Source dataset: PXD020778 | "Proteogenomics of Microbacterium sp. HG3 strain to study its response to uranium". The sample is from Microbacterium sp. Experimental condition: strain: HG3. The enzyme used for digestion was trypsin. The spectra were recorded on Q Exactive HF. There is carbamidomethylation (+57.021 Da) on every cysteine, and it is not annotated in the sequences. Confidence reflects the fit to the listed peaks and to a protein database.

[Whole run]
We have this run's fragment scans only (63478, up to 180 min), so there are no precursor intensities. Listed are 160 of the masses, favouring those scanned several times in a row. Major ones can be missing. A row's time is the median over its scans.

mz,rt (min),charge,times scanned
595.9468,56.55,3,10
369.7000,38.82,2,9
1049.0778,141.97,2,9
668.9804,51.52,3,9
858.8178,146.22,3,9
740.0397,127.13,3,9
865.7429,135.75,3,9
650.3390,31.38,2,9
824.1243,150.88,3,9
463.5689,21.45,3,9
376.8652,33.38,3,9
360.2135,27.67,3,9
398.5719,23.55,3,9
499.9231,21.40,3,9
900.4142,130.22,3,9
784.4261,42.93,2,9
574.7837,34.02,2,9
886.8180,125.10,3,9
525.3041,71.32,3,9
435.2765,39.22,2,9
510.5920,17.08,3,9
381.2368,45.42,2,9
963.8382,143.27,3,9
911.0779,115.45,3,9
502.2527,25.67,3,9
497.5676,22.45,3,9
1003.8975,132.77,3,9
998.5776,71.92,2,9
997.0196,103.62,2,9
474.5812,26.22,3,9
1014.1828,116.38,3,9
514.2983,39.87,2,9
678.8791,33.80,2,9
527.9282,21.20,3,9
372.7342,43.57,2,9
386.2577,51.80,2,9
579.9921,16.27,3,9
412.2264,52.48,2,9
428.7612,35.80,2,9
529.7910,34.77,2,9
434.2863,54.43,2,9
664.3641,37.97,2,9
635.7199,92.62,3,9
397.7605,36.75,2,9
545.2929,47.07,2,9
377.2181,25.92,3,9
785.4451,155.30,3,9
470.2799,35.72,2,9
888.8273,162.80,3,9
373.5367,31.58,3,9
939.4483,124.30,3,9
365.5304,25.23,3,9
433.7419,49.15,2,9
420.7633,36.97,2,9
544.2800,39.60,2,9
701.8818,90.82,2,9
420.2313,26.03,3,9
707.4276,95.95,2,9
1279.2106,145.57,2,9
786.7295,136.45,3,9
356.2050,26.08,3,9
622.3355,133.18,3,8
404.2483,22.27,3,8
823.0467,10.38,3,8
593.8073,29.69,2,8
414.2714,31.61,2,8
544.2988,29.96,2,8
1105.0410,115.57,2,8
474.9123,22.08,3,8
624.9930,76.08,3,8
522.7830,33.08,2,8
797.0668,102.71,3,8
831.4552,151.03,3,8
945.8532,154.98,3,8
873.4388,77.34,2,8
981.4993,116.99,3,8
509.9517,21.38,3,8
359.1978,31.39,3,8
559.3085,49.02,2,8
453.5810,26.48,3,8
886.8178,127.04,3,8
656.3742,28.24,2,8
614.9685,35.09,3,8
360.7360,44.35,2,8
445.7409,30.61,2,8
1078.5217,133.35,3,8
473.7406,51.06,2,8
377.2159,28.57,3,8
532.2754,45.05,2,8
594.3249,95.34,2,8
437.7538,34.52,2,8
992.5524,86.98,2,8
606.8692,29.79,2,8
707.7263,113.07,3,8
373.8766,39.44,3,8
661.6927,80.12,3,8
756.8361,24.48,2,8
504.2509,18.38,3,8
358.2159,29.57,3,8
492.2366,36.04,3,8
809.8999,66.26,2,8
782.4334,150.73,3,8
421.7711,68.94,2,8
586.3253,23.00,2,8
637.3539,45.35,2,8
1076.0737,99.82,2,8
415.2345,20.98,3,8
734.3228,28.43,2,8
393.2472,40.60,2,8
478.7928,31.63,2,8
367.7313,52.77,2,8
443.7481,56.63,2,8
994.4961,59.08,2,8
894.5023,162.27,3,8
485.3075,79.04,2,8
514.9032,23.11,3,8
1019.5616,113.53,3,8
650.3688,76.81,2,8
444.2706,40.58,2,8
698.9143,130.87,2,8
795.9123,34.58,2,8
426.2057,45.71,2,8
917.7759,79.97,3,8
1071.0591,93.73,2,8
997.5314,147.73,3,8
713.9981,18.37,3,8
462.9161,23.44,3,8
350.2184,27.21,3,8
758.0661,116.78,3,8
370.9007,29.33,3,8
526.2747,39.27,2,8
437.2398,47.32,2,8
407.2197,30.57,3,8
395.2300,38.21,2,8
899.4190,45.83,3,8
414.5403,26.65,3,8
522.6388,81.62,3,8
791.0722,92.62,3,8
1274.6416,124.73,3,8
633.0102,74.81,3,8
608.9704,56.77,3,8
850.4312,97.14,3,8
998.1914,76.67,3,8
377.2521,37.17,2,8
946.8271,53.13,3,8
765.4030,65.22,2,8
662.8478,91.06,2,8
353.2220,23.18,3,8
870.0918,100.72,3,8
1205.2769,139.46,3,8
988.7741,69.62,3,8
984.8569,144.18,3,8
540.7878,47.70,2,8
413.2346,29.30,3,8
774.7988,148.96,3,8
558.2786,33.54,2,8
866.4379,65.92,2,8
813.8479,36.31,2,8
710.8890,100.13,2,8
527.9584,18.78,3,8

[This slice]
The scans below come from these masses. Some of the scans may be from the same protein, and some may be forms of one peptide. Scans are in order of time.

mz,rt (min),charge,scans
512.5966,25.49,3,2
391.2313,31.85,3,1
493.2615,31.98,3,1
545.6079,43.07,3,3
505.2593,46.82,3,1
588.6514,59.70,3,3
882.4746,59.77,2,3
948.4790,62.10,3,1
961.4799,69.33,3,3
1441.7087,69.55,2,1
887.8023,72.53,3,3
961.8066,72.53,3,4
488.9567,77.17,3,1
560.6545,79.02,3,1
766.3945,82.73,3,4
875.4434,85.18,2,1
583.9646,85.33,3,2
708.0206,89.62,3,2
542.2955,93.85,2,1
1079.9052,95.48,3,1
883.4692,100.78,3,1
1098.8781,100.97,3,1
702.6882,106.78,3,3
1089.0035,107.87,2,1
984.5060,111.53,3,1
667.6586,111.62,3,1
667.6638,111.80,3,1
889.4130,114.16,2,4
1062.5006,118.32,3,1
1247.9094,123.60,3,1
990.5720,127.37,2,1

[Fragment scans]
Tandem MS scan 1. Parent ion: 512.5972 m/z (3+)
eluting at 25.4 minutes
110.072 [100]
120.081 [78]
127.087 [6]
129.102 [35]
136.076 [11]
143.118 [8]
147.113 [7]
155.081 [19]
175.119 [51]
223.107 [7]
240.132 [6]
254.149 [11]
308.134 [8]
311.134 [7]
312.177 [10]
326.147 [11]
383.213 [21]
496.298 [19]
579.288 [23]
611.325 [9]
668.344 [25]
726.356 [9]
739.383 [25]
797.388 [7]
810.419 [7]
Peak annotations: 110.072 Imm-H, 120.081 Imm-F, 127.087 internal PG-CO, 155.081 internal PG, 175.119 y1, 254.149 internal PGV, 308.134 b3-H2O, 312.177 y2, 326.147 b3, 383.213 y3, 496.298 y4, 579.288 b6, 611.325 y5, 668.344 y6, 726.356 b7, 739.383 y7, 797.388 b8, 810.419 y8
Potential peptides:
#1 TSHPGVFAAGDLAHR	99%

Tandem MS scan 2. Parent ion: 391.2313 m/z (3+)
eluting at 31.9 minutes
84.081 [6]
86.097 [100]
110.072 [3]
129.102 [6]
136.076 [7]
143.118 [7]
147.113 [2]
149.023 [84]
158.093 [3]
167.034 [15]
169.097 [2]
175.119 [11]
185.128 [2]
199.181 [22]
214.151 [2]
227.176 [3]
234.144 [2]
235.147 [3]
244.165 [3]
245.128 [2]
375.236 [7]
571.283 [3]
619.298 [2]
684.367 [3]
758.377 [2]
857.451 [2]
Peak annotations: 86.097 Imm-L/I, 158.093 y1-NH3, 175.119 y1, 185.128 internal LA, 199.181 a2, 227.176 b2, 245.128 y2-NH3, 375.236 y3, 619.298 y5, 758.377 y6-NH3, 857.451 y7-NH3
Potential peptides:
#1 LLAVREDLSR	90%

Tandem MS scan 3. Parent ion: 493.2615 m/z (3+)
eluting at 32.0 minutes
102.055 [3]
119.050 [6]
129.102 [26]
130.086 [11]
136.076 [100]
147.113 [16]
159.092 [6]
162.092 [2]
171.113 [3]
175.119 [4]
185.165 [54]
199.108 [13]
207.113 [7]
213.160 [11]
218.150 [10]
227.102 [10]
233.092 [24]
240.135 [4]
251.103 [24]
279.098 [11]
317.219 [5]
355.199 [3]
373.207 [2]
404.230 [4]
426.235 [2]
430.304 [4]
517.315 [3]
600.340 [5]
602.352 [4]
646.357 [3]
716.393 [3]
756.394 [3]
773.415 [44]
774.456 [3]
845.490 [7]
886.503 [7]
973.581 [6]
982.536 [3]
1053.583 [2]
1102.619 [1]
Peak annotations: 102.055 Imm-E, 129.102 y1-H2O, 130.086 y1-NH3, 136.076 Imm-Y, 147.113 y1, 159.092 Imm-W, 199.108 internal PE-CO, 218.150 y2, 227.102 internal PE, 251.103 a2, 279.098 b2, 355.199 internal PEK, 404.230 y3, 426.235 internal PEKA, 517.315 y4, 600.340 y10++, 646.357 y5, 774.456 y6, 845.490 y7, 973.581 y8, 1102.619 y9
Potential peptides:
#1 YDPEKAKELWAK	99%
Source protein: ABC transporter substrate-binding protein (MLI01_17770, A0A4Y4B843, Microbacterium maritypicum)
Another precursor seems to contribute: VLGNGDIAVK [z=2] - 213.160 b2, 317.219 y3, 430.304 y4, 602.352 y6, 716.393 y7, 773.415 y8, 886.503 y9

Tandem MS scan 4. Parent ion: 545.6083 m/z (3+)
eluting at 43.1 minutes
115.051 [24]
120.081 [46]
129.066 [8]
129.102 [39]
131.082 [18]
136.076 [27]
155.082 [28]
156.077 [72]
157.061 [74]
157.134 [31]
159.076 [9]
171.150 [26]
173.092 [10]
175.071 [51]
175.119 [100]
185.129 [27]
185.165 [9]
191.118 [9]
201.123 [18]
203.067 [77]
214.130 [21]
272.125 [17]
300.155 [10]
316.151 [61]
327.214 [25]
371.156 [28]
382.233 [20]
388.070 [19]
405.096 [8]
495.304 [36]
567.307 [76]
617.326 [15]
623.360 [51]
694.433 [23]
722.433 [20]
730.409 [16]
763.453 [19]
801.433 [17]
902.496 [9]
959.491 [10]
Peak annotations: 136.076 Imm-Y, 175.071 a2, 175.119 y1, 203.067 b2, 300.155 internal DLA, 316.151 b3, 371.156 internal DPGT, 382.233 y6++, 567.307 y10++, 763.453 y6
Potential peptides:
#1 SDLADPGTDGYVLRR	90%

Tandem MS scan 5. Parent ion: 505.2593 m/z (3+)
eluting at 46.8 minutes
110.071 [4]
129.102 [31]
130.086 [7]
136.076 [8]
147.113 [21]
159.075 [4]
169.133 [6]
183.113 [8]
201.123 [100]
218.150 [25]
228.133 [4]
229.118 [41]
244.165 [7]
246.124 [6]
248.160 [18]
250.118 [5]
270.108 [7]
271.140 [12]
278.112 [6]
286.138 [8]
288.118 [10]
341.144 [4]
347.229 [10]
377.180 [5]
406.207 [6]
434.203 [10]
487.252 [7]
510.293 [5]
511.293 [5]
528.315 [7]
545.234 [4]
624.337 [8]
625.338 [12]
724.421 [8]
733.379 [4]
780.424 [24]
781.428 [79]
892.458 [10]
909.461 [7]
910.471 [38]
Peak annotations: 129.102 y1-H2O, 130.086 y1-NH3, 147.113 y1, 244.165 y2, 246.124 a2, 511.293 y5-NH3, 528.315 y5
Potential peptides:
#1 SWQASETPVGINPK	60%
#2 anything else	40%
Source protein: DUF4191 domain-containing protein (PWF71_07630, A0AAJ5VE38, Microbacterium maritypicum), if the peptide is right

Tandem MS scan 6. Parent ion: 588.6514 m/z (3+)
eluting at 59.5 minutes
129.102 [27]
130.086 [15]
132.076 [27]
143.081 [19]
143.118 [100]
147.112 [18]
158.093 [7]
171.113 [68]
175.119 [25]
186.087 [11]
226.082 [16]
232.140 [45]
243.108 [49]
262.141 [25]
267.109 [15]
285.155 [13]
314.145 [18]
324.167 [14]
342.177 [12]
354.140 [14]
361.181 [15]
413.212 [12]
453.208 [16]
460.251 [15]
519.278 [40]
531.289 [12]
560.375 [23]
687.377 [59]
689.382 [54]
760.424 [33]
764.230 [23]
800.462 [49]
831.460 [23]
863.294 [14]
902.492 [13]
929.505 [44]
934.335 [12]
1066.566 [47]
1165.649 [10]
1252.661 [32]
Peak annotations: 143.118 a2, 158.093 y1-NH3, 171.113 b2, 175.119 y1, 186.087 internal AN, 232.140 y2, 243.108 internal NQ, 267.109 internal HE, 285.155 b3, 314.145 internal ANQ, 324.167 internal SVH, 342.177 internal NQV, 361.181 y3, 413.212 b4, 453.208 internal SVHE, 460.251 y4, 531.289 y5, 687.377 y7, 800.462 y8, 929.505 y9, 1066.566 y10, 1252.661 y12
Potential peptides:
#1 VANQVSVHEIVGAVEGR	99%

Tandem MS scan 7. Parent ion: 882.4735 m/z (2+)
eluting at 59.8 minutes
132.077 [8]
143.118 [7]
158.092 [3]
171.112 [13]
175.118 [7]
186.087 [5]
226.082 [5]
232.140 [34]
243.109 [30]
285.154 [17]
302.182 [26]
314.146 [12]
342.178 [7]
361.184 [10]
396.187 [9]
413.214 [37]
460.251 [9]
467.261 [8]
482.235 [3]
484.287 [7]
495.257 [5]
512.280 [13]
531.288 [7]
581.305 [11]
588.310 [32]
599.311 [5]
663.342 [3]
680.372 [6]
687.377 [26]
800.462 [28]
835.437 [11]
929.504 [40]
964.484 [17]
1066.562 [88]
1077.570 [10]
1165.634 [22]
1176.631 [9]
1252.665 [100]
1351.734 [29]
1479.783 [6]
Same neutral mass as scan 6, in a different charge state and at about the same time. Shared peaks include that scan's y3, y4, y5, y7, y8, y9, y10 and y12.
Peak annotations: 143.118 a2, 158.092 y1-NH3, 171.112 b2, 175.118 y1, 186.087 internal AN, 232.140 y2, 243.109 internal NQ, 285.154 b3, 314.146 internal ANQ, 342.178 internal NQV, 361.184 y3, 396.187 b4-NH3, 413.214 b4, 460.251 y4, 484.287 a5, 495.257 b5-NH3, 512.280 b5, 531.288 y5, 581.305 b6-H2O, 588.310 y6, 599.311 b6, 680.372 b7-H2O, 687.377 y7, 800.462 y8, 835.437 b8, 929.504 y9, 964.484 b9, 1066.562 y10, 1077.570 b10, 1165.634 y11, 1176.631 b11, 1252.665 y12, 1351.734 y13, 1479.783 y14
Potential peptides:
#1 VANQVSVHEIVGAVEGR	99%

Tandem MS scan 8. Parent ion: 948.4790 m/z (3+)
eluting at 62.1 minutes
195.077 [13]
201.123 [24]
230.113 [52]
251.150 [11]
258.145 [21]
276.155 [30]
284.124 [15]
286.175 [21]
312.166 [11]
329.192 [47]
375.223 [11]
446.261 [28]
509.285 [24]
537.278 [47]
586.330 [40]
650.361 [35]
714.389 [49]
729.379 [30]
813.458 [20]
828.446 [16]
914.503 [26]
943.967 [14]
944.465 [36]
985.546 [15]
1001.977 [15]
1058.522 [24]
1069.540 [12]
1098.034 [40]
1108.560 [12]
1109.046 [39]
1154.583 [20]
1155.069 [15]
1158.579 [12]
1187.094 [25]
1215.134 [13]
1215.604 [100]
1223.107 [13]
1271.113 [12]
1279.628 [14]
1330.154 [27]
Peak annotations: no ion series assigned
Potential peptides: none found

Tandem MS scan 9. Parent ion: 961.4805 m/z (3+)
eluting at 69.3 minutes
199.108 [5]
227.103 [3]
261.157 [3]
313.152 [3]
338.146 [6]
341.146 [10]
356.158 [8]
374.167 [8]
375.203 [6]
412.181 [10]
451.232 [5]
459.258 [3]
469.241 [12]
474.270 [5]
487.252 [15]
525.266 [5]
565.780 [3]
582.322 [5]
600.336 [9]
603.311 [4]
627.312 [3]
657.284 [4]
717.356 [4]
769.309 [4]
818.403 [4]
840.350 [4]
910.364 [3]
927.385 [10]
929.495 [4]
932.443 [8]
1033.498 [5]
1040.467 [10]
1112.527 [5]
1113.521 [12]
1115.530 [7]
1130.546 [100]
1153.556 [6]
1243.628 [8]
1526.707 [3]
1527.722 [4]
Peak annotations: 199.108 internal PT, 227.103 internal EP, 261.157 y3, 313.152 internal PTN, 341.146 internal PEN, 356.158 b5-H2O, 374.167 b5, 375.203 y4, 412.181 internal PENA, 459.258 a6, 469.241 b6-H2O, 474.270 y5, 487.252 b6, 525.266 internal PENAL, 565.780 y11++, 582.322 b7-H2O, 600.336 b7, 603.311 y6, 657.284 internal PTNTNE, 717.356 y7, 818.403 y8, 932.443 y9, 1033.498 y10, 1112.527 y11-H2O, 1113.521 y11-NH3, 1115.530 b13, 1130.546 y11, 1243.628 y12, 1526.707 b17, 1527.722 b17 isotope
Potential peptides:
#1 GSASAIISANGGEPENALIPTNTNEVNGGK	99%
Source protein: ABC transporter substrate-binding protein (MLI01_17770, A0A4Y4B843, Microbacterium maritypicum)

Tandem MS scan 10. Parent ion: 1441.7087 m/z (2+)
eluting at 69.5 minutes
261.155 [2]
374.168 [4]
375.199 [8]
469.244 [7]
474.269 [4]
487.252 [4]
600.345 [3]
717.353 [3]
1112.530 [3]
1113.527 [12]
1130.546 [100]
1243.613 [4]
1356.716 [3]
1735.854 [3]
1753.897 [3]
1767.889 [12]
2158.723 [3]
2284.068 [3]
Same neutral mass as scan 9, at another charge and at about the same time. Shared peaks include that scan's b5, b6, y3, y4, y5, y7 and y11.
Peak annotations: 261.155 y3, 374.168 b5, 375.199 y4, 469.244 b6-H2O, 474.269 y5, 487.252 b6, 717.353 y7, 1112.530 y11-H2O, 1113.527 y11-NH3, 1130.546 y11, 1356.716 y13, 1735.854 b19-NH3, 1767.889 y17
Potential peptides:
#1 GSASAIISANGGEPENALIPTNTNEVNGGK	90%
Source protein: ABC transporter substrate-binding protein (MLI01_17770, A0A4Y4B843, Microbacterium maritypicum)

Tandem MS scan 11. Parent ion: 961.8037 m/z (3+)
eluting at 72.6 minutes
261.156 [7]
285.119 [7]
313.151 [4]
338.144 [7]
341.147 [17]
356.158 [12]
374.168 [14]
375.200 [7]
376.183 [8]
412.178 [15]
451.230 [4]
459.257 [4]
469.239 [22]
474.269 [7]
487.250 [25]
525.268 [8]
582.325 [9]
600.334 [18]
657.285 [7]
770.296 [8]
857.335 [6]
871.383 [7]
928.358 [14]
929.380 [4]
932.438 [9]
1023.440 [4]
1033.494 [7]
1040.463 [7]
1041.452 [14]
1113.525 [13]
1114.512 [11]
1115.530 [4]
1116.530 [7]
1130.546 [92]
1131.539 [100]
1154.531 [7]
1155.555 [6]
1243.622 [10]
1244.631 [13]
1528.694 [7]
Against scan 9, the neutral mass is about 0.97 Da heavier. The peaks in common include that scan's b7, y3, y4, y5, y9, y10, y11 and y12.
Peak annotations: 261.156 y3, 285.119 b4-H2O, 313.151 internal PTN, 341.147 internal PEN, 356.158 b5-H2O, 374.168 b5, 375.200 y4, 459.257 a6, 469.239 b6-H2O, 474.269 y5, 487.250 b6, 525.268 internal PENAL, 582.325 b7-H2O, 600.334 b7, 657.285 internal PTNTNE, 932.438 y9, 1033.494 y10, 1113.525 y11-NH3, 1116.530 b13, 1130.546 y11, 1243.622 y12, 1244.631 y12 isotope
Potential peptides:
#1 GSASAIISAN[Deamidated]GGEPENALIPTNTNEVNGGK	55%
#2 GSASAIISANGGEPEN[Deamidated]ALIPTNTNEVNGGK	15%
#3 anything else	30%
The site of the modification is ambiguous.
Source protein: ABC transporter substrate-binding protein (MLI01_17770, A0A4Y4B843, Microbacterium maritypicum), if the peptide is right

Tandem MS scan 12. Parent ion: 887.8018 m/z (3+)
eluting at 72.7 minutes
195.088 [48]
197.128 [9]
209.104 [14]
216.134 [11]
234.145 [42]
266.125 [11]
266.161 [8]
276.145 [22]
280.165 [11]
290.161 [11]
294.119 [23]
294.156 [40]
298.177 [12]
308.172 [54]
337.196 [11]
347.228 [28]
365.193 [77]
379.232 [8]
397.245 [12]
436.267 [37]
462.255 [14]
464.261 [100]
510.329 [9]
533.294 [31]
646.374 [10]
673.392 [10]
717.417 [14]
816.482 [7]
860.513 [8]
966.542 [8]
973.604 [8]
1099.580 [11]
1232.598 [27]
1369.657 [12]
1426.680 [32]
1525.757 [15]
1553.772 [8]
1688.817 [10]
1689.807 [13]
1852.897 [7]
Peak annotations: 195.088 internal HG, 197.128 internal VP, 209.104 internal AH, 216.134 y2-H2O, 234.145 y2, 266.125 internal AHG, 280.165 internal PVT-H2O, 290.161 b3-H2O, 294.156 internal HGV, 298.177 internal PVT, 308.172 b3, 337.196 a4, 347.228 y3, 365.193 b4, 397.245 internal VPVT, 436.267 a5, 462.255 y4, 464.261 b5, 510.329 internal PVTVL, 533.294 y5, 646.374 y6, 673.392 internal PVTVLY, 717.417 y7, 816.482 y8, 1099.580 y21++, 1232.598 y12, 1369.657 y13, 1426.680 y14, 1525.757 y15, 1688.817 y16, 1689.807 y16 isotope
Potential peptides:
#1 VAHGVPVTVLYVGHGDDEVAIADLSK	99%
Source protein: DUF4191 domain-containing protein (PWF71_07630, A0AAJ5VE38, Microbacterium maritypicum)

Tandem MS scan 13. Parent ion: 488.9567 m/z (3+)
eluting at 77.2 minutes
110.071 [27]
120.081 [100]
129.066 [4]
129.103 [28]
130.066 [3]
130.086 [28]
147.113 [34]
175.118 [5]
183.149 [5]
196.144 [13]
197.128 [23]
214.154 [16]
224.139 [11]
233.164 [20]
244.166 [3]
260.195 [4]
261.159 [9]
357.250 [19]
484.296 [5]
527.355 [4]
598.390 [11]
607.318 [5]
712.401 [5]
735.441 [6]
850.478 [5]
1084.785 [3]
Peak annotations: 110.071 Imm-H, 120.081 Imm-F, 129.066 internal AG, 129.103 y1-H2O, 130.086 y1-NH3, 147.113 y1, 214.154 a2, 224.139 b2-H2O, 233.164 internal LF-CO, 260.195 y2, 261.159 internal LF, 357.250 y3, 484.296 b4-H2O, 527.355 y5, 598.390 y6, 712.401 b6-H2O, 735.441 y7, 850.478 y8
Potential peptides:
#1 QLFLIDHAGLPLK	99%
Source protein: LLM class flavin-dependent oxidoreductase (F6W70_06900, A0AAD3X4C8, Microbacterium maritypicum)

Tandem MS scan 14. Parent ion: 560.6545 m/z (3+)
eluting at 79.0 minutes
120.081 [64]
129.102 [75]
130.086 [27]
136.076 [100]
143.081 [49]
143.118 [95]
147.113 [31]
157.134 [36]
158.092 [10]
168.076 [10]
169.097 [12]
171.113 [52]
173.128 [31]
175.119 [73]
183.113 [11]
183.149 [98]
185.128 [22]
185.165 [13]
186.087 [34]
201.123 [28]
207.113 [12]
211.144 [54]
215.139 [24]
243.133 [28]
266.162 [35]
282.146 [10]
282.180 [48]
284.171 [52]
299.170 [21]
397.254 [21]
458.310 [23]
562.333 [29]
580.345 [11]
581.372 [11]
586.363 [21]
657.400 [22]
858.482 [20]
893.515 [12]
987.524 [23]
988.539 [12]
Peak annotations: 129.102 y1-H2O, 130.086 y1-NH3, 136.076 Imm-Y, 147.113 y1, 158.092 a2, 168.076 b2-H2O, 186.087 b2, 266.162 y2-H2O, 282.146 b3-NH3, 282.180 internal PLA, 284.171 y2, 299.170 b3, 397.254 y3, 562.333 b6-H2O, 580.345 b6, 581.372 y5, 858.482 y7, 987.524 y8
Potential peptides:
#1 QGLPLAIENYALLHK	99%
Source protein: LLM class flavin-dependent oxidoreductase (F6W70_06900, A0AAD3X4C8, Microbacterium maritypicum)

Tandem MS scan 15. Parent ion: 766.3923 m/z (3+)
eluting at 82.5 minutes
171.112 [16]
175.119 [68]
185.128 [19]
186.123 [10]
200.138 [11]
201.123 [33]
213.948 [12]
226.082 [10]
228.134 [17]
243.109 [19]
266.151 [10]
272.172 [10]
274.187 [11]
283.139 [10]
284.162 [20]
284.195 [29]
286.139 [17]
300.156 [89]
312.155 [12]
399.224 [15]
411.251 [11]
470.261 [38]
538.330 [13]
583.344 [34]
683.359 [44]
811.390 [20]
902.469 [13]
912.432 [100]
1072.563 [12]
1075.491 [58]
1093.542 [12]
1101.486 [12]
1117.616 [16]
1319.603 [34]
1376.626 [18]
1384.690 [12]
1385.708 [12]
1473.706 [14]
Peak annotations: 171.112 internal LG, 175.119 y1, 185.128 b2, 274.187 y2, 283.139 internal AGPG, 284.195 internal LGI, 286.139 internal DLG, 300.156 b3, 399.224 internal DLGI, 411.251 y3, 470.261 b5, 583.344 b6, 683.359 y6, 912.432 y9, 1075.491 y10, 1319.603 y12, 1376.626 y13, 1473.706 y14
Potential peptides:
#1 LADLGILAGPGPFYGGDSGQHVR	99%

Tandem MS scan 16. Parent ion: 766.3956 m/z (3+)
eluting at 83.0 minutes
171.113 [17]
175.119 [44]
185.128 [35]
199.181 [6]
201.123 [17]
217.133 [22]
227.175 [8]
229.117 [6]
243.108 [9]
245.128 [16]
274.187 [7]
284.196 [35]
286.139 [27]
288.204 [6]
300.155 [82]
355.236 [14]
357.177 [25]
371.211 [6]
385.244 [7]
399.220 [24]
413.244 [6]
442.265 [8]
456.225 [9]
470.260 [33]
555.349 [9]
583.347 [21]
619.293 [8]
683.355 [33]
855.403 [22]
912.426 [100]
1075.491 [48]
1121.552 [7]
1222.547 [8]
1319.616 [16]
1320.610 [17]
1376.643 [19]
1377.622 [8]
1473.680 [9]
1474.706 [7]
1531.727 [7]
Same precursor as scan 15. Shared peaks include that scan's y1, y2, y6, y9, y10, y12, y13 and y14.
Peak annotations: 171.113 internal LG, 175.119 y1, 185.128 b2, 199.181 internal IL-CO, 201.123 internal DL-CO, 217.133 internal PF-CO, 227.175 internal IL, 229.117 internal DL, 245.128 internal PF, 274.187 y2, 284.196 internal LGI, 286.139 internal DLG, 300.155 b3, 355.236 internal GILA, 357.177 internal ADLG, 385.244 a4, 399.220 internal DLGI, 413.244 b4, 442.265 a5, 470.260 b5, 555.349 a6, 583.347 b6, 683.355 y6, 855.403 y8, 912.426 y9, 1075.491 y10, 1222.547 y11, 1319.616 y12, 1320.610 y12 isotope, 1376.643 y13, 1473.680 y14
Potential peptides:
#1 LADLGILAGPGPFYGGDSGQHVR	99%

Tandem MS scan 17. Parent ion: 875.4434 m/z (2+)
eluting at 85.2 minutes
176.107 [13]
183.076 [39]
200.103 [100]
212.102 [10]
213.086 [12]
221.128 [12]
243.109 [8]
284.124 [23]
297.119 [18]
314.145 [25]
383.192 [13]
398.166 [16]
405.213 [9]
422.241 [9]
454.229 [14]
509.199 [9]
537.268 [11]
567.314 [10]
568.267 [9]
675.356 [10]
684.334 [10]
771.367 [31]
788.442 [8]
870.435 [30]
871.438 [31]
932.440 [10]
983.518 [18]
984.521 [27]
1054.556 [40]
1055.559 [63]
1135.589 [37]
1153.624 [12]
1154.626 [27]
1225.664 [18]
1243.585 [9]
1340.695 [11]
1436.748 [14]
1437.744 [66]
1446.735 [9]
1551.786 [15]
Peak annotations: 183.076 b2-NH3, 200.103 b2, 212.102 internal NP, 213.086 internal PD, 243.109 internal QN, 284.124 internal PDA, 297.119 b3-NH3, 314.145 b3, 383.192 internal PDAV, 398.166 internal NPDA, 405.213 y3-NH3, 422.241 y3, 454.229 internal PDAVA, 509.199 b5-NH3, 537.268 y4, 567.314 internal PDAVAI, 684.334 y5, 771.367 y6, 870.435 y7, 871.438 y7 isotope, 983.518 y8, 1054.556 y9, 1153.624 y10, 1436.748 y13
Potential peptides:
#1 AQNPDAVAIVSFDQFK	99%
Source protein: ABC transporter substrate-binding protein (PWF71_04510, A0AAJ5VCV5, Microbacterium maritypicum)

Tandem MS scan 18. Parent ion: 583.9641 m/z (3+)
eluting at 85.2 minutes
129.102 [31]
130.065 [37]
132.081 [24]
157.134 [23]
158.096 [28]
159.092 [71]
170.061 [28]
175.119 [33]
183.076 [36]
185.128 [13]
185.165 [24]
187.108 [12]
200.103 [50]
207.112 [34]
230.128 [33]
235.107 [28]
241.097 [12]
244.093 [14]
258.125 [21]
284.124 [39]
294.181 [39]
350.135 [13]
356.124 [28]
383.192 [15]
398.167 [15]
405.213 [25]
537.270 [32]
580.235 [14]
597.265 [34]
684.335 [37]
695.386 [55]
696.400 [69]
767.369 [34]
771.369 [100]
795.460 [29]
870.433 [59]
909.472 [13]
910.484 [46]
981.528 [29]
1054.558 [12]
Same neutral mass as scan 17, in a different charge state and at about the same time. The peaks in common include scan 17's b2, y4, y5, y6, y7 and y9.
Peak annotations: 129.102 y1-H2O, 183.076 b2-NH3, 200.103 b2, 284.124 internal PDA, 294.181 y2, 350.135 internal SFD, 383.192 internal PDAV, 398.167 internal NPDA, 405.213 y3-NH3, 537.270 y4, 580.235 b6-NH3, 597.265 b6, 684.335 y5, 767.369 b8, 771.369 y6, 870.433 y7, 1054.558 y9
Potential peptides:
#1 AQNPDAVAIVSFDQFK	99%
Source protein: ABC transporter substrate-binding protein (PWF71_04510, A0AAJ5VCV5, Microbacterium maritypicum)

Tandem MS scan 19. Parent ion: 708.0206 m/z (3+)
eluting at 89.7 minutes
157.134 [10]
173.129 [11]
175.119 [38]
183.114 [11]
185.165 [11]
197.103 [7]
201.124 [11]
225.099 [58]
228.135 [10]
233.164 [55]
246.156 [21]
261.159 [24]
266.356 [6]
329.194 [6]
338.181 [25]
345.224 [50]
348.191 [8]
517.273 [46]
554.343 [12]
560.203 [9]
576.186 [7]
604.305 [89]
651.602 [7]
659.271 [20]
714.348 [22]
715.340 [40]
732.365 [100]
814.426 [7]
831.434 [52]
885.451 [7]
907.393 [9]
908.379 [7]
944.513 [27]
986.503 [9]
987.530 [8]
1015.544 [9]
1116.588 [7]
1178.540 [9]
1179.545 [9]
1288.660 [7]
Peak annotations: 173.129 internal LS-CO, 175.119 y1, 183.114 internal LS-H2O, 201.124 internal LS, 228.135 internal VQ, 233.164 a2, 246.156 y2, 261.159 b2, 345.224 y3, 348.191 b3, 517.273 y5, 560.203 internal PDM[Oxidation]EA, 604.305 y6, 659.271 internal PDM[Oxidation]EAV, 714.348 y7-H2O, 715.340 y7-NH3, 732.365 y7, 831.434 y8, 907.393 b8, 944.513 y9, 1015.544 y10, 1116.588 y11, 1178.540 b11, 1179.545 b11 isotope
Potential peptides:
#1 FLSPDM[Oxidation]EAVTALVQSGDVAR	99%

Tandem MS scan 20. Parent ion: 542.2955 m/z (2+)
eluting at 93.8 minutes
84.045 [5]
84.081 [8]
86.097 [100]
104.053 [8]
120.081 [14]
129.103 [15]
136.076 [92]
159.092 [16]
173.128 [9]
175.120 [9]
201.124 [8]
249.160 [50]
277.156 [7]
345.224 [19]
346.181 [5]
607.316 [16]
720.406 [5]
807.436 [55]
Peak annotations: 86.097 Imm-L/I, 120.081 Imm-F, 136.076 Imm-Y, 173.128 internal LS-CO, 175.120 y1, 201.124 internal LS, 249.160 a2, 277.156 b2, 345.224 y3, 346.181 b3-H2O, 607.316 y5, 720.406 y6, 807.436 y7
Potential peptides:
#1 YLSLFDLGR	99%
Source protein: 4-hydroxybenzoyl-CoA thioesterase (DC432_12590, A0A2T7WAJ6, Microbacterium testaceum)

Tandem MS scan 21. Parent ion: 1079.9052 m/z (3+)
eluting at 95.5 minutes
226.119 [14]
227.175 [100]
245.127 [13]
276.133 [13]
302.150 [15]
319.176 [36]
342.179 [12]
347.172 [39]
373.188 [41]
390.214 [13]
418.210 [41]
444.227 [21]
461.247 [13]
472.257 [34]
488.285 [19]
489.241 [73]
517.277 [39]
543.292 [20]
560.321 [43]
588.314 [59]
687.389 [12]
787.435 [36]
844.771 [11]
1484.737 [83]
Peak annotations: 226.119 internal AGP, 276.133 internal AGF, 319.176 a4, 347.172 b4, 390.214 a5, 418.210 b5, 488.285 y4, 489.241 b6, 560.321 a7, 588.314 b7, 687.389 b8, 787.435 y7, 1484.737 y14
Potential peptides:
#1 AAGFAAVVSGAGPSVLVLADGPGSRQDAVELAER	60%
#2 anything else	40%

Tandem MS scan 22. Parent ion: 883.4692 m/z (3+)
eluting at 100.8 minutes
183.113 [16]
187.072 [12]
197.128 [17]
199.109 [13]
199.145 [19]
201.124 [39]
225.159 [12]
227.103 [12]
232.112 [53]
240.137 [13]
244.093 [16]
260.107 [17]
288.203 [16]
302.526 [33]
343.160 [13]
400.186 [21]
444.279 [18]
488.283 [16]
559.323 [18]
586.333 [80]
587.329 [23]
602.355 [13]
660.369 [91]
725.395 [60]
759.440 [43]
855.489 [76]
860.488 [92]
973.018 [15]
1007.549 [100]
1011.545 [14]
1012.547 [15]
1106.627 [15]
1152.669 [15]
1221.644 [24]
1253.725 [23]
Peak annotations: 288.203 y2, 343.160 internal VQD, 488.283 y4, 559.323 y5, 660.369 y6, 759.440 y7, 860.488 y8, 1007.549 y9, 1106.627 y10, 1221.644 y11
Potential peptides:
#1 IGVTDSEGAKLEVQDVFTVTAAELR	90%

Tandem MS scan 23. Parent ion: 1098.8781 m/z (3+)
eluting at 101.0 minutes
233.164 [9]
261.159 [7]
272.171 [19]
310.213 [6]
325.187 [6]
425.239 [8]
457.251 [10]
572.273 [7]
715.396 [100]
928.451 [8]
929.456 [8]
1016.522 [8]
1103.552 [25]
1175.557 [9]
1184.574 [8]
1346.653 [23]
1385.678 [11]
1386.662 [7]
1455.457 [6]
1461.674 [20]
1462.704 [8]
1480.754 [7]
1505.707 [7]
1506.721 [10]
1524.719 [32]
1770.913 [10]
Peak annotations: 233.164 a2, 261.159 b2, 310.213 internal PVI, 425.239 internal PVID, 715.396 y7, 1016.522 y10, 1103.552 y11, 1175.557 b11, 1346.653 y13, 1461.674 y14, 1506.721 b14-H2O, 1524.719 b14
Potential peptides:
#1 IFADTRTPASDFTTPVIDGWSDSVPGSDVLK	90%
Source protein: ABC transporter substrate-binding protein (MLI01_17770, A0A4Y4B843, Microbacterium maritypicum)
Another precursor seems to contribute: VAVTGPLADDAQTQLGDWAGGSGQAGWLDGQPR [z=3] - 272.171 y2, 457.251 y4, 572.273 y5, 1184.574 y11, 1480.754 b15

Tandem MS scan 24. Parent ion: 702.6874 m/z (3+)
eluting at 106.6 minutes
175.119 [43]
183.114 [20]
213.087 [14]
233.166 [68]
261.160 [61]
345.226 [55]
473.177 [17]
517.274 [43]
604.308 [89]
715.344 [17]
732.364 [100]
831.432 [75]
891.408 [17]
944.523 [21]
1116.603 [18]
Relative to scan 19, the neutral mass is about 16.00 Da lighter. Recurring here: that scan's y1, y3, y5, y6, y7, y8, y9 and y11.
Peak annotations: 175.119 y1, 213.087 internal PD, 233.166 a2, 261.160 b2, 345.226 y3, 517.274 y5, 604.308 y6, 715.344 y7-NH3, 732.364 y7, 831.432 y8, 944.523 y9, 1116.603 y11
Potential peptides:
#1 FLSPDMEAVTALVQSGDVAR	99%

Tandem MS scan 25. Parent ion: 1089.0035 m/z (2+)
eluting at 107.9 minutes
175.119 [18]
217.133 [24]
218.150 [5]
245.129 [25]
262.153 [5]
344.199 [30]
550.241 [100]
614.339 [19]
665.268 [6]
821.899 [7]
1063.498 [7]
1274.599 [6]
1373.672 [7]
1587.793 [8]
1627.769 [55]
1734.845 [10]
Peak annotations: 175.119 y1, 262.153 y2, 550.241 y5, 665.268 y6, 1063.498 y9, 1627.769 b14
Potential peptides:
#1 EGGDLWEVLDRLEDAGCSR	90%

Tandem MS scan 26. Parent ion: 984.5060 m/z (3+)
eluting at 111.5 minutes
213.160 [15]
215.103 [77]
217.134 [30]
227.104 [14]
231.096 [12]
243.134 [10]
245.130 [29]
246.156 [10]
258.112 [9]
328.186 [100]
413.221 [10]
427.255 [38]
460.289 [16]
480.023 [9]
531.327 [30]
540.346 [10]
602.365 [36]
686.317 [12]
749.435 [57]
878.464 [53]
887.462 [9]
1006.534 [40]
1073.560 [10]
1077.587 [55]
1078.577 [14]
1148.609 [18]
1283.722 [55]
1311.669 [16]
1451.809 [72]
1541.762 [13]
Peak annotations: 213.160 internal VL, 215.103 b2, 231.096 internal TE, 243.134 internal LE, 246.156 y2, 328.186 b3, 427.255 b4, 460.289 y4, 531.327 y5, 540.346 b5, 602.365 y6, 749.435 y7, 878.464 y8, 1006.534 y9, 1077.587 y10, 1148.609 y11, 1311.669 y12, 1541.762 y14
Potential peptides:
#1 DVLVLELEEQNKTEYAAQEFAATLAR	99%

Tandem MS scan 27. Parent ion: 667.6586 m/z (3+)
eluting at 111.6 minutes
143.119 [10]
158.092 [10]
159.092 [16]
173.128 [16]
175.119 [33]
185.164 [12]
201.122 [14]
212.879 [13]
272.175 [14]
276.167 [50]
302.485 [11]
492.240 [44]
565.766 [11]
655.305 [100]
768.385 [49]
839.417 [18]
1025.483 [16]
Peak annotations: 158.092 y1-NH3, 159.092 Imm-W, 175.119 y1, 272.175 a2, 276.167 y2, 492.240 y4, 655.305 y5, 768.385 y6, 839.417 y7, 1025.483 y9
Potential peptides:
#1 WIAETFLDDAALYSETR	90%

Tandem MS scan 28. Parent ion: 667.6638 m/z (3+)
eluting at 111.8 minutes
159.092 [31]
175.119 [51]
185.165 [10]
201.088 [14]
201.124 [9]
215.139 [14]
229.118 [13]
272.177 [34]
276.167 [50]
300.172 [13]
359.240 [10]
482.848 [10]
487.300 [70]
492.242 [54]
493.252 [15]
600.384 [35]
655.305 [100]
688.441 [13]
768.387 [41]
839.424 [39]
Same precursor as scan 27 and at about the same time. Shared peaks include scan 27's y1, y2, y4, y5, y6 and y7.
Peak annotations: 159.092 Imm-W, 175.119 y1, 201.088 internal AE, 201.124 internal LD-CO, 229.118 internal LD, 272.177 a2, 276.167 y2, 300.172 b2, 492.242 y4, 655.305 y5, 768.387 y6, 839.424 y7
Potential peptides:
#1 WIAETFLDDAALYSETR	90%

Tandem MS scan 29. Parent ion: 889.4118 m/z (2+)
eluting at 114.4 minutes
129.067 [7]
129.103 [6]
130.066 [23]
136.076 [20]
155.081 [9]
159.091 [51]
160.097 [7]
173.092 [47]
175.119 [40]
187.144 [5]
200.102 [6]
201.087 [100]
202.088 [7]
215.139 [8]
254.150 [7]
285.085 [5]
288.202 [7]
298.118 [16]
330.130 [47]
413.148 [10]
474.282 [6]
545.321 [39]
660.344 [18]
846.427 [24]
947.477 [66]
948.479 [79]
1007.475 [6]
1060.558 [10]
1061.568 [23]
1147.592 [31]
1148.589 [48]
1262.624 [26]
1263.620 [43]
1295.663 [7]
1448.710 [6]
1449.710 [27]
Peak annotations: 159.091 Imm-W, 160.097 Imm-W isotope, 173.092 a2, 175.119 y1, 187.144 internal IT-CO, 201.087 b2, 202.088 b2 isotope, 215.139 internal IT, 288.202 y2, 330.130 b3, 474.282 y3, 545.321 y4, 660.344 y5, 846.427 y6, 947.477 y7, 948.479 y7 isotope, 1060.558 y8, 1147.592 y9, 1262.624 y10, 1448.710 y11
Potential peptides:
#1 AEEWDSITWDAWLR	99%

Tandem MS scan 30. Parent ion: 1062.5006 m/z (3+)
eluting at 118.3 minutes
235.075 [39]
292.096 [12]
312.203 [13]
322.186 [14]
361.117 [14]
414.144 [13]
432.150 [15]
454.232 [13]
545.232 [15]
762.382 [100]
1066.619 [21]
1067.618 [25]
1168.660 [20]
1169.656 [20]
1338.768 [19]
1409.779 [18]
Peak annotations: 235.075 b2, 292.096 b3, 322.186 y2, 361.117 b4-H2O, 432.150 b5-H2O, 545.232 b6-H2O, 762.382 y7
Potential peptides:
#1 SM[Oxidation]GSALGTDDGWQTVWSLLERDPASNAFR isolated at M+2	60%
#2 anything else	40%

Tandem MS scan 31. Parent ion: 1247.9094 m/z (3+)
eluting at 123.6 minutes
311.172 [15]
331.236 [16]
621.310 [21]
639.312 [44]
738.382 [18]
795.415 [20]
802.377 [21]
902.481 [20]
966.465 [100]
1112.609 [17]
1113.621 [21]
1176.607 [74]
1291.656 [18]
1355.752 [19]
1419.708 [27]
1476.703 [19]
Peak annotations: 331.236 y3, 621.310 b6-H2O, 639.312 b6, 738.382 y6, 795.415 y7, 802.377 b7, 966.465 y9, 1112.609 y11-CH4SO, 1113.621 y11-CH4SO isotope, 1176.607 y11, 1419.708 y13, 1476.703 y14
Potential peptides:
#1 LGYSAFYPLPDVAFEDM[Oxidation]DAFGENPIGNGPYM[Oxidation]LAK	90%
Source protein: ABC transporter substrate-binding protein (MLI01_17770, A0A4Y4B843, Microbacterium maritypicum)

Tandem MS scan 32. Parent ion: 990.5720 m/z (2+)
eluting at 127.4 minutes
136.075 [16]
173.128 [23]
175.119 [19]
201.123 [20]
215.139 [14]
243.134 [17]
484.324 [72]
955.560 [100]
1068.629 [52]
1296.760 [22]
Peak annotations: 173.128 a2, 175.119 y1, 201.123 b2, 215.139 internal LE-CO, 243.134 internal LE, 484.324 y4, 955.560 y9, 1068.629 y10, 1296.760 y12
Potential peptides:
#1 TVLEQLDILGSEVVPVLR	90%
Source protein: LLM class flavin-dependent oxidoreductase (F6W70_06900, A0AAD3X4C8, Microbacterium maritypicum)

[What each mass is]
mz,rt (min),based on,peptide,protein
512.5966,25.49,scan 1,TSHPGVFAAGDLAHR,-
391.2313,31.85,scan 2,LLAVREDLSR,-
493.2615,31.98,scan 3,YDPEKAKELWAK,ABC transporter substrate-binding protein (A0A4Y4B843)
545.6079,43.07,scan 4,SDLADPGTDGYVLRR,-
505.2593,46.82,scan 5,SWQASETPVGINPK (uncertain),"DUF4191 domain-containing protein (A0AAJ5VE38), if the peptide is right"
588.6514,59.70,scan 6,VANQVSVHEIVGAVEGR,-
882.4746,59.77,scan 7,VANQVSVHEIVGAVEGR,-
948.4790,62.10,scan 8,not assigned,-
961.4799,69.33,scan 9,GSASAIISANGGEPENALIPTNTNEVNGGK,ABC transporter substrate-binding protein (A0A4Y4B843)
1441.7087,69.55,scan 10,GSASAIISANGGEPENALIPTNTNEVNGGK,ABC transporter substrate-binding protein (A0A4Y4B843)
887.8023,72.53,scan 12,VAHGVPVTVLYVGHGDDEVAIADLSK,DUF4191 domain-containing protein (A0AAJ5VE38)
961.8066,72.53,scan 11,GSASAIISAN[Deamidated]GGEPENALIPTNTNEVNGGK (uncertain),"ABC transporter substrate-binding protein (A0A4Y4B843), if the peptide is right"
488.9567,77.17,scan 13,QLFLIDHAGLPLK,LLM class flavin-dependent oxidoreductase (A0AAD3X4C8)
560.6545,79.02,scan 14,QGLPLAIENYALLHK,LLM class flavin-dependent oxidoreductase (A0AAD3X4C8)
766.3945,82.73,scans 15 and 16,LADLGILAGPGPFYGGDSGQHVR,-
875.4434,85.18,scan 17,AQNPDAVAIVSFDQFK,ABC transporter substrate-binding protein (A0AAJ5VCV5)
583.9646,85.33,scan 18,AQNPDAVAIVSFDQFK,ABC transporter substrate-binding protein (A0AAJ5VCV5)
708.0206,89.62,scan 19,FLSPDM[Oxidation]EAVTALVQSGDVAR,-
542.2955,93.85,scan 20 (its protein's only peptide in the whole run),YLSLFDLGR,4-hydroxybenzoyl-CoA thioesterase (A0A2T7WAJ6) (rests on one peptide)
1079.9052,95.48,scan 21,AAGFAAVVSGAGPSVLVLADGPGSRQDAVELAER (uncertain),-
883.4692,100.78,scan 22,IGVTDSEGAKLEVQDVFTVTAAELR,-
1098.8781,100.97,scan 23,IFADTRTPASDFTTPVIDGWSDSVPGSDVLK,ABC transporter substrate-binding protein (A0A4Y4B843)
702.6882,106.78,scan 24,FLSPDMEAVTALVQSGDVAR,-
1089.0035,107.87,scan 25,EGGDLWEVLDRLEDAGCSR,-
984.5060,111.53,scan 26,DVLVLELEEQNKTEYAAQEFAATLAR,-
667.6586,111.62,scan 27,WIAETFLDDAALYSETR,-
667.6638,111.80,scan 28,WIAETFLDDAALYSETR,-
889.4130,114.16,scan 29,AEEWDSITWDAWLR,-
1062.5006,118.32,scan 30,SM[Oxidation]GSALGTDDGWQTVWSLLERDPASNAFR isolated at M+2 (uncertain),-
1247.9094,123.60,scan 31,LGYSAFYPLPDVAFEDM[Oxidation]DAFGENPIGNGPYM[Oxidation]LAK,ABC transporter substrate-binding protein (A0A4Y4B843)
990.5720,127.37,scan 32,TVLEQLDILGSEVVPVLR,LLM class flavin-dependent oxidoreductase (A0AAD3X4C8)

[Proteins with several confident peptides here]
- Scans 3, 9, 10, 23 and 31: 4 peptides of ABC transporter substrate-binding protein (MLI01_17770, A0A4Y4B843, Microbacterium maritypicum). These scans cover residues 37-66, 182-215 and 331-373 of its 547 residues. Scan 11 may belong here too.
- Scans 13, 14 and 32: 3 peptides of LLM class flavin-dependent oxidoreductase (F6W70_06900, A0AAD3X4C8, Microbacterium maritypicum). These scans cover residues 137-151 and 311-341 of its 408 residues.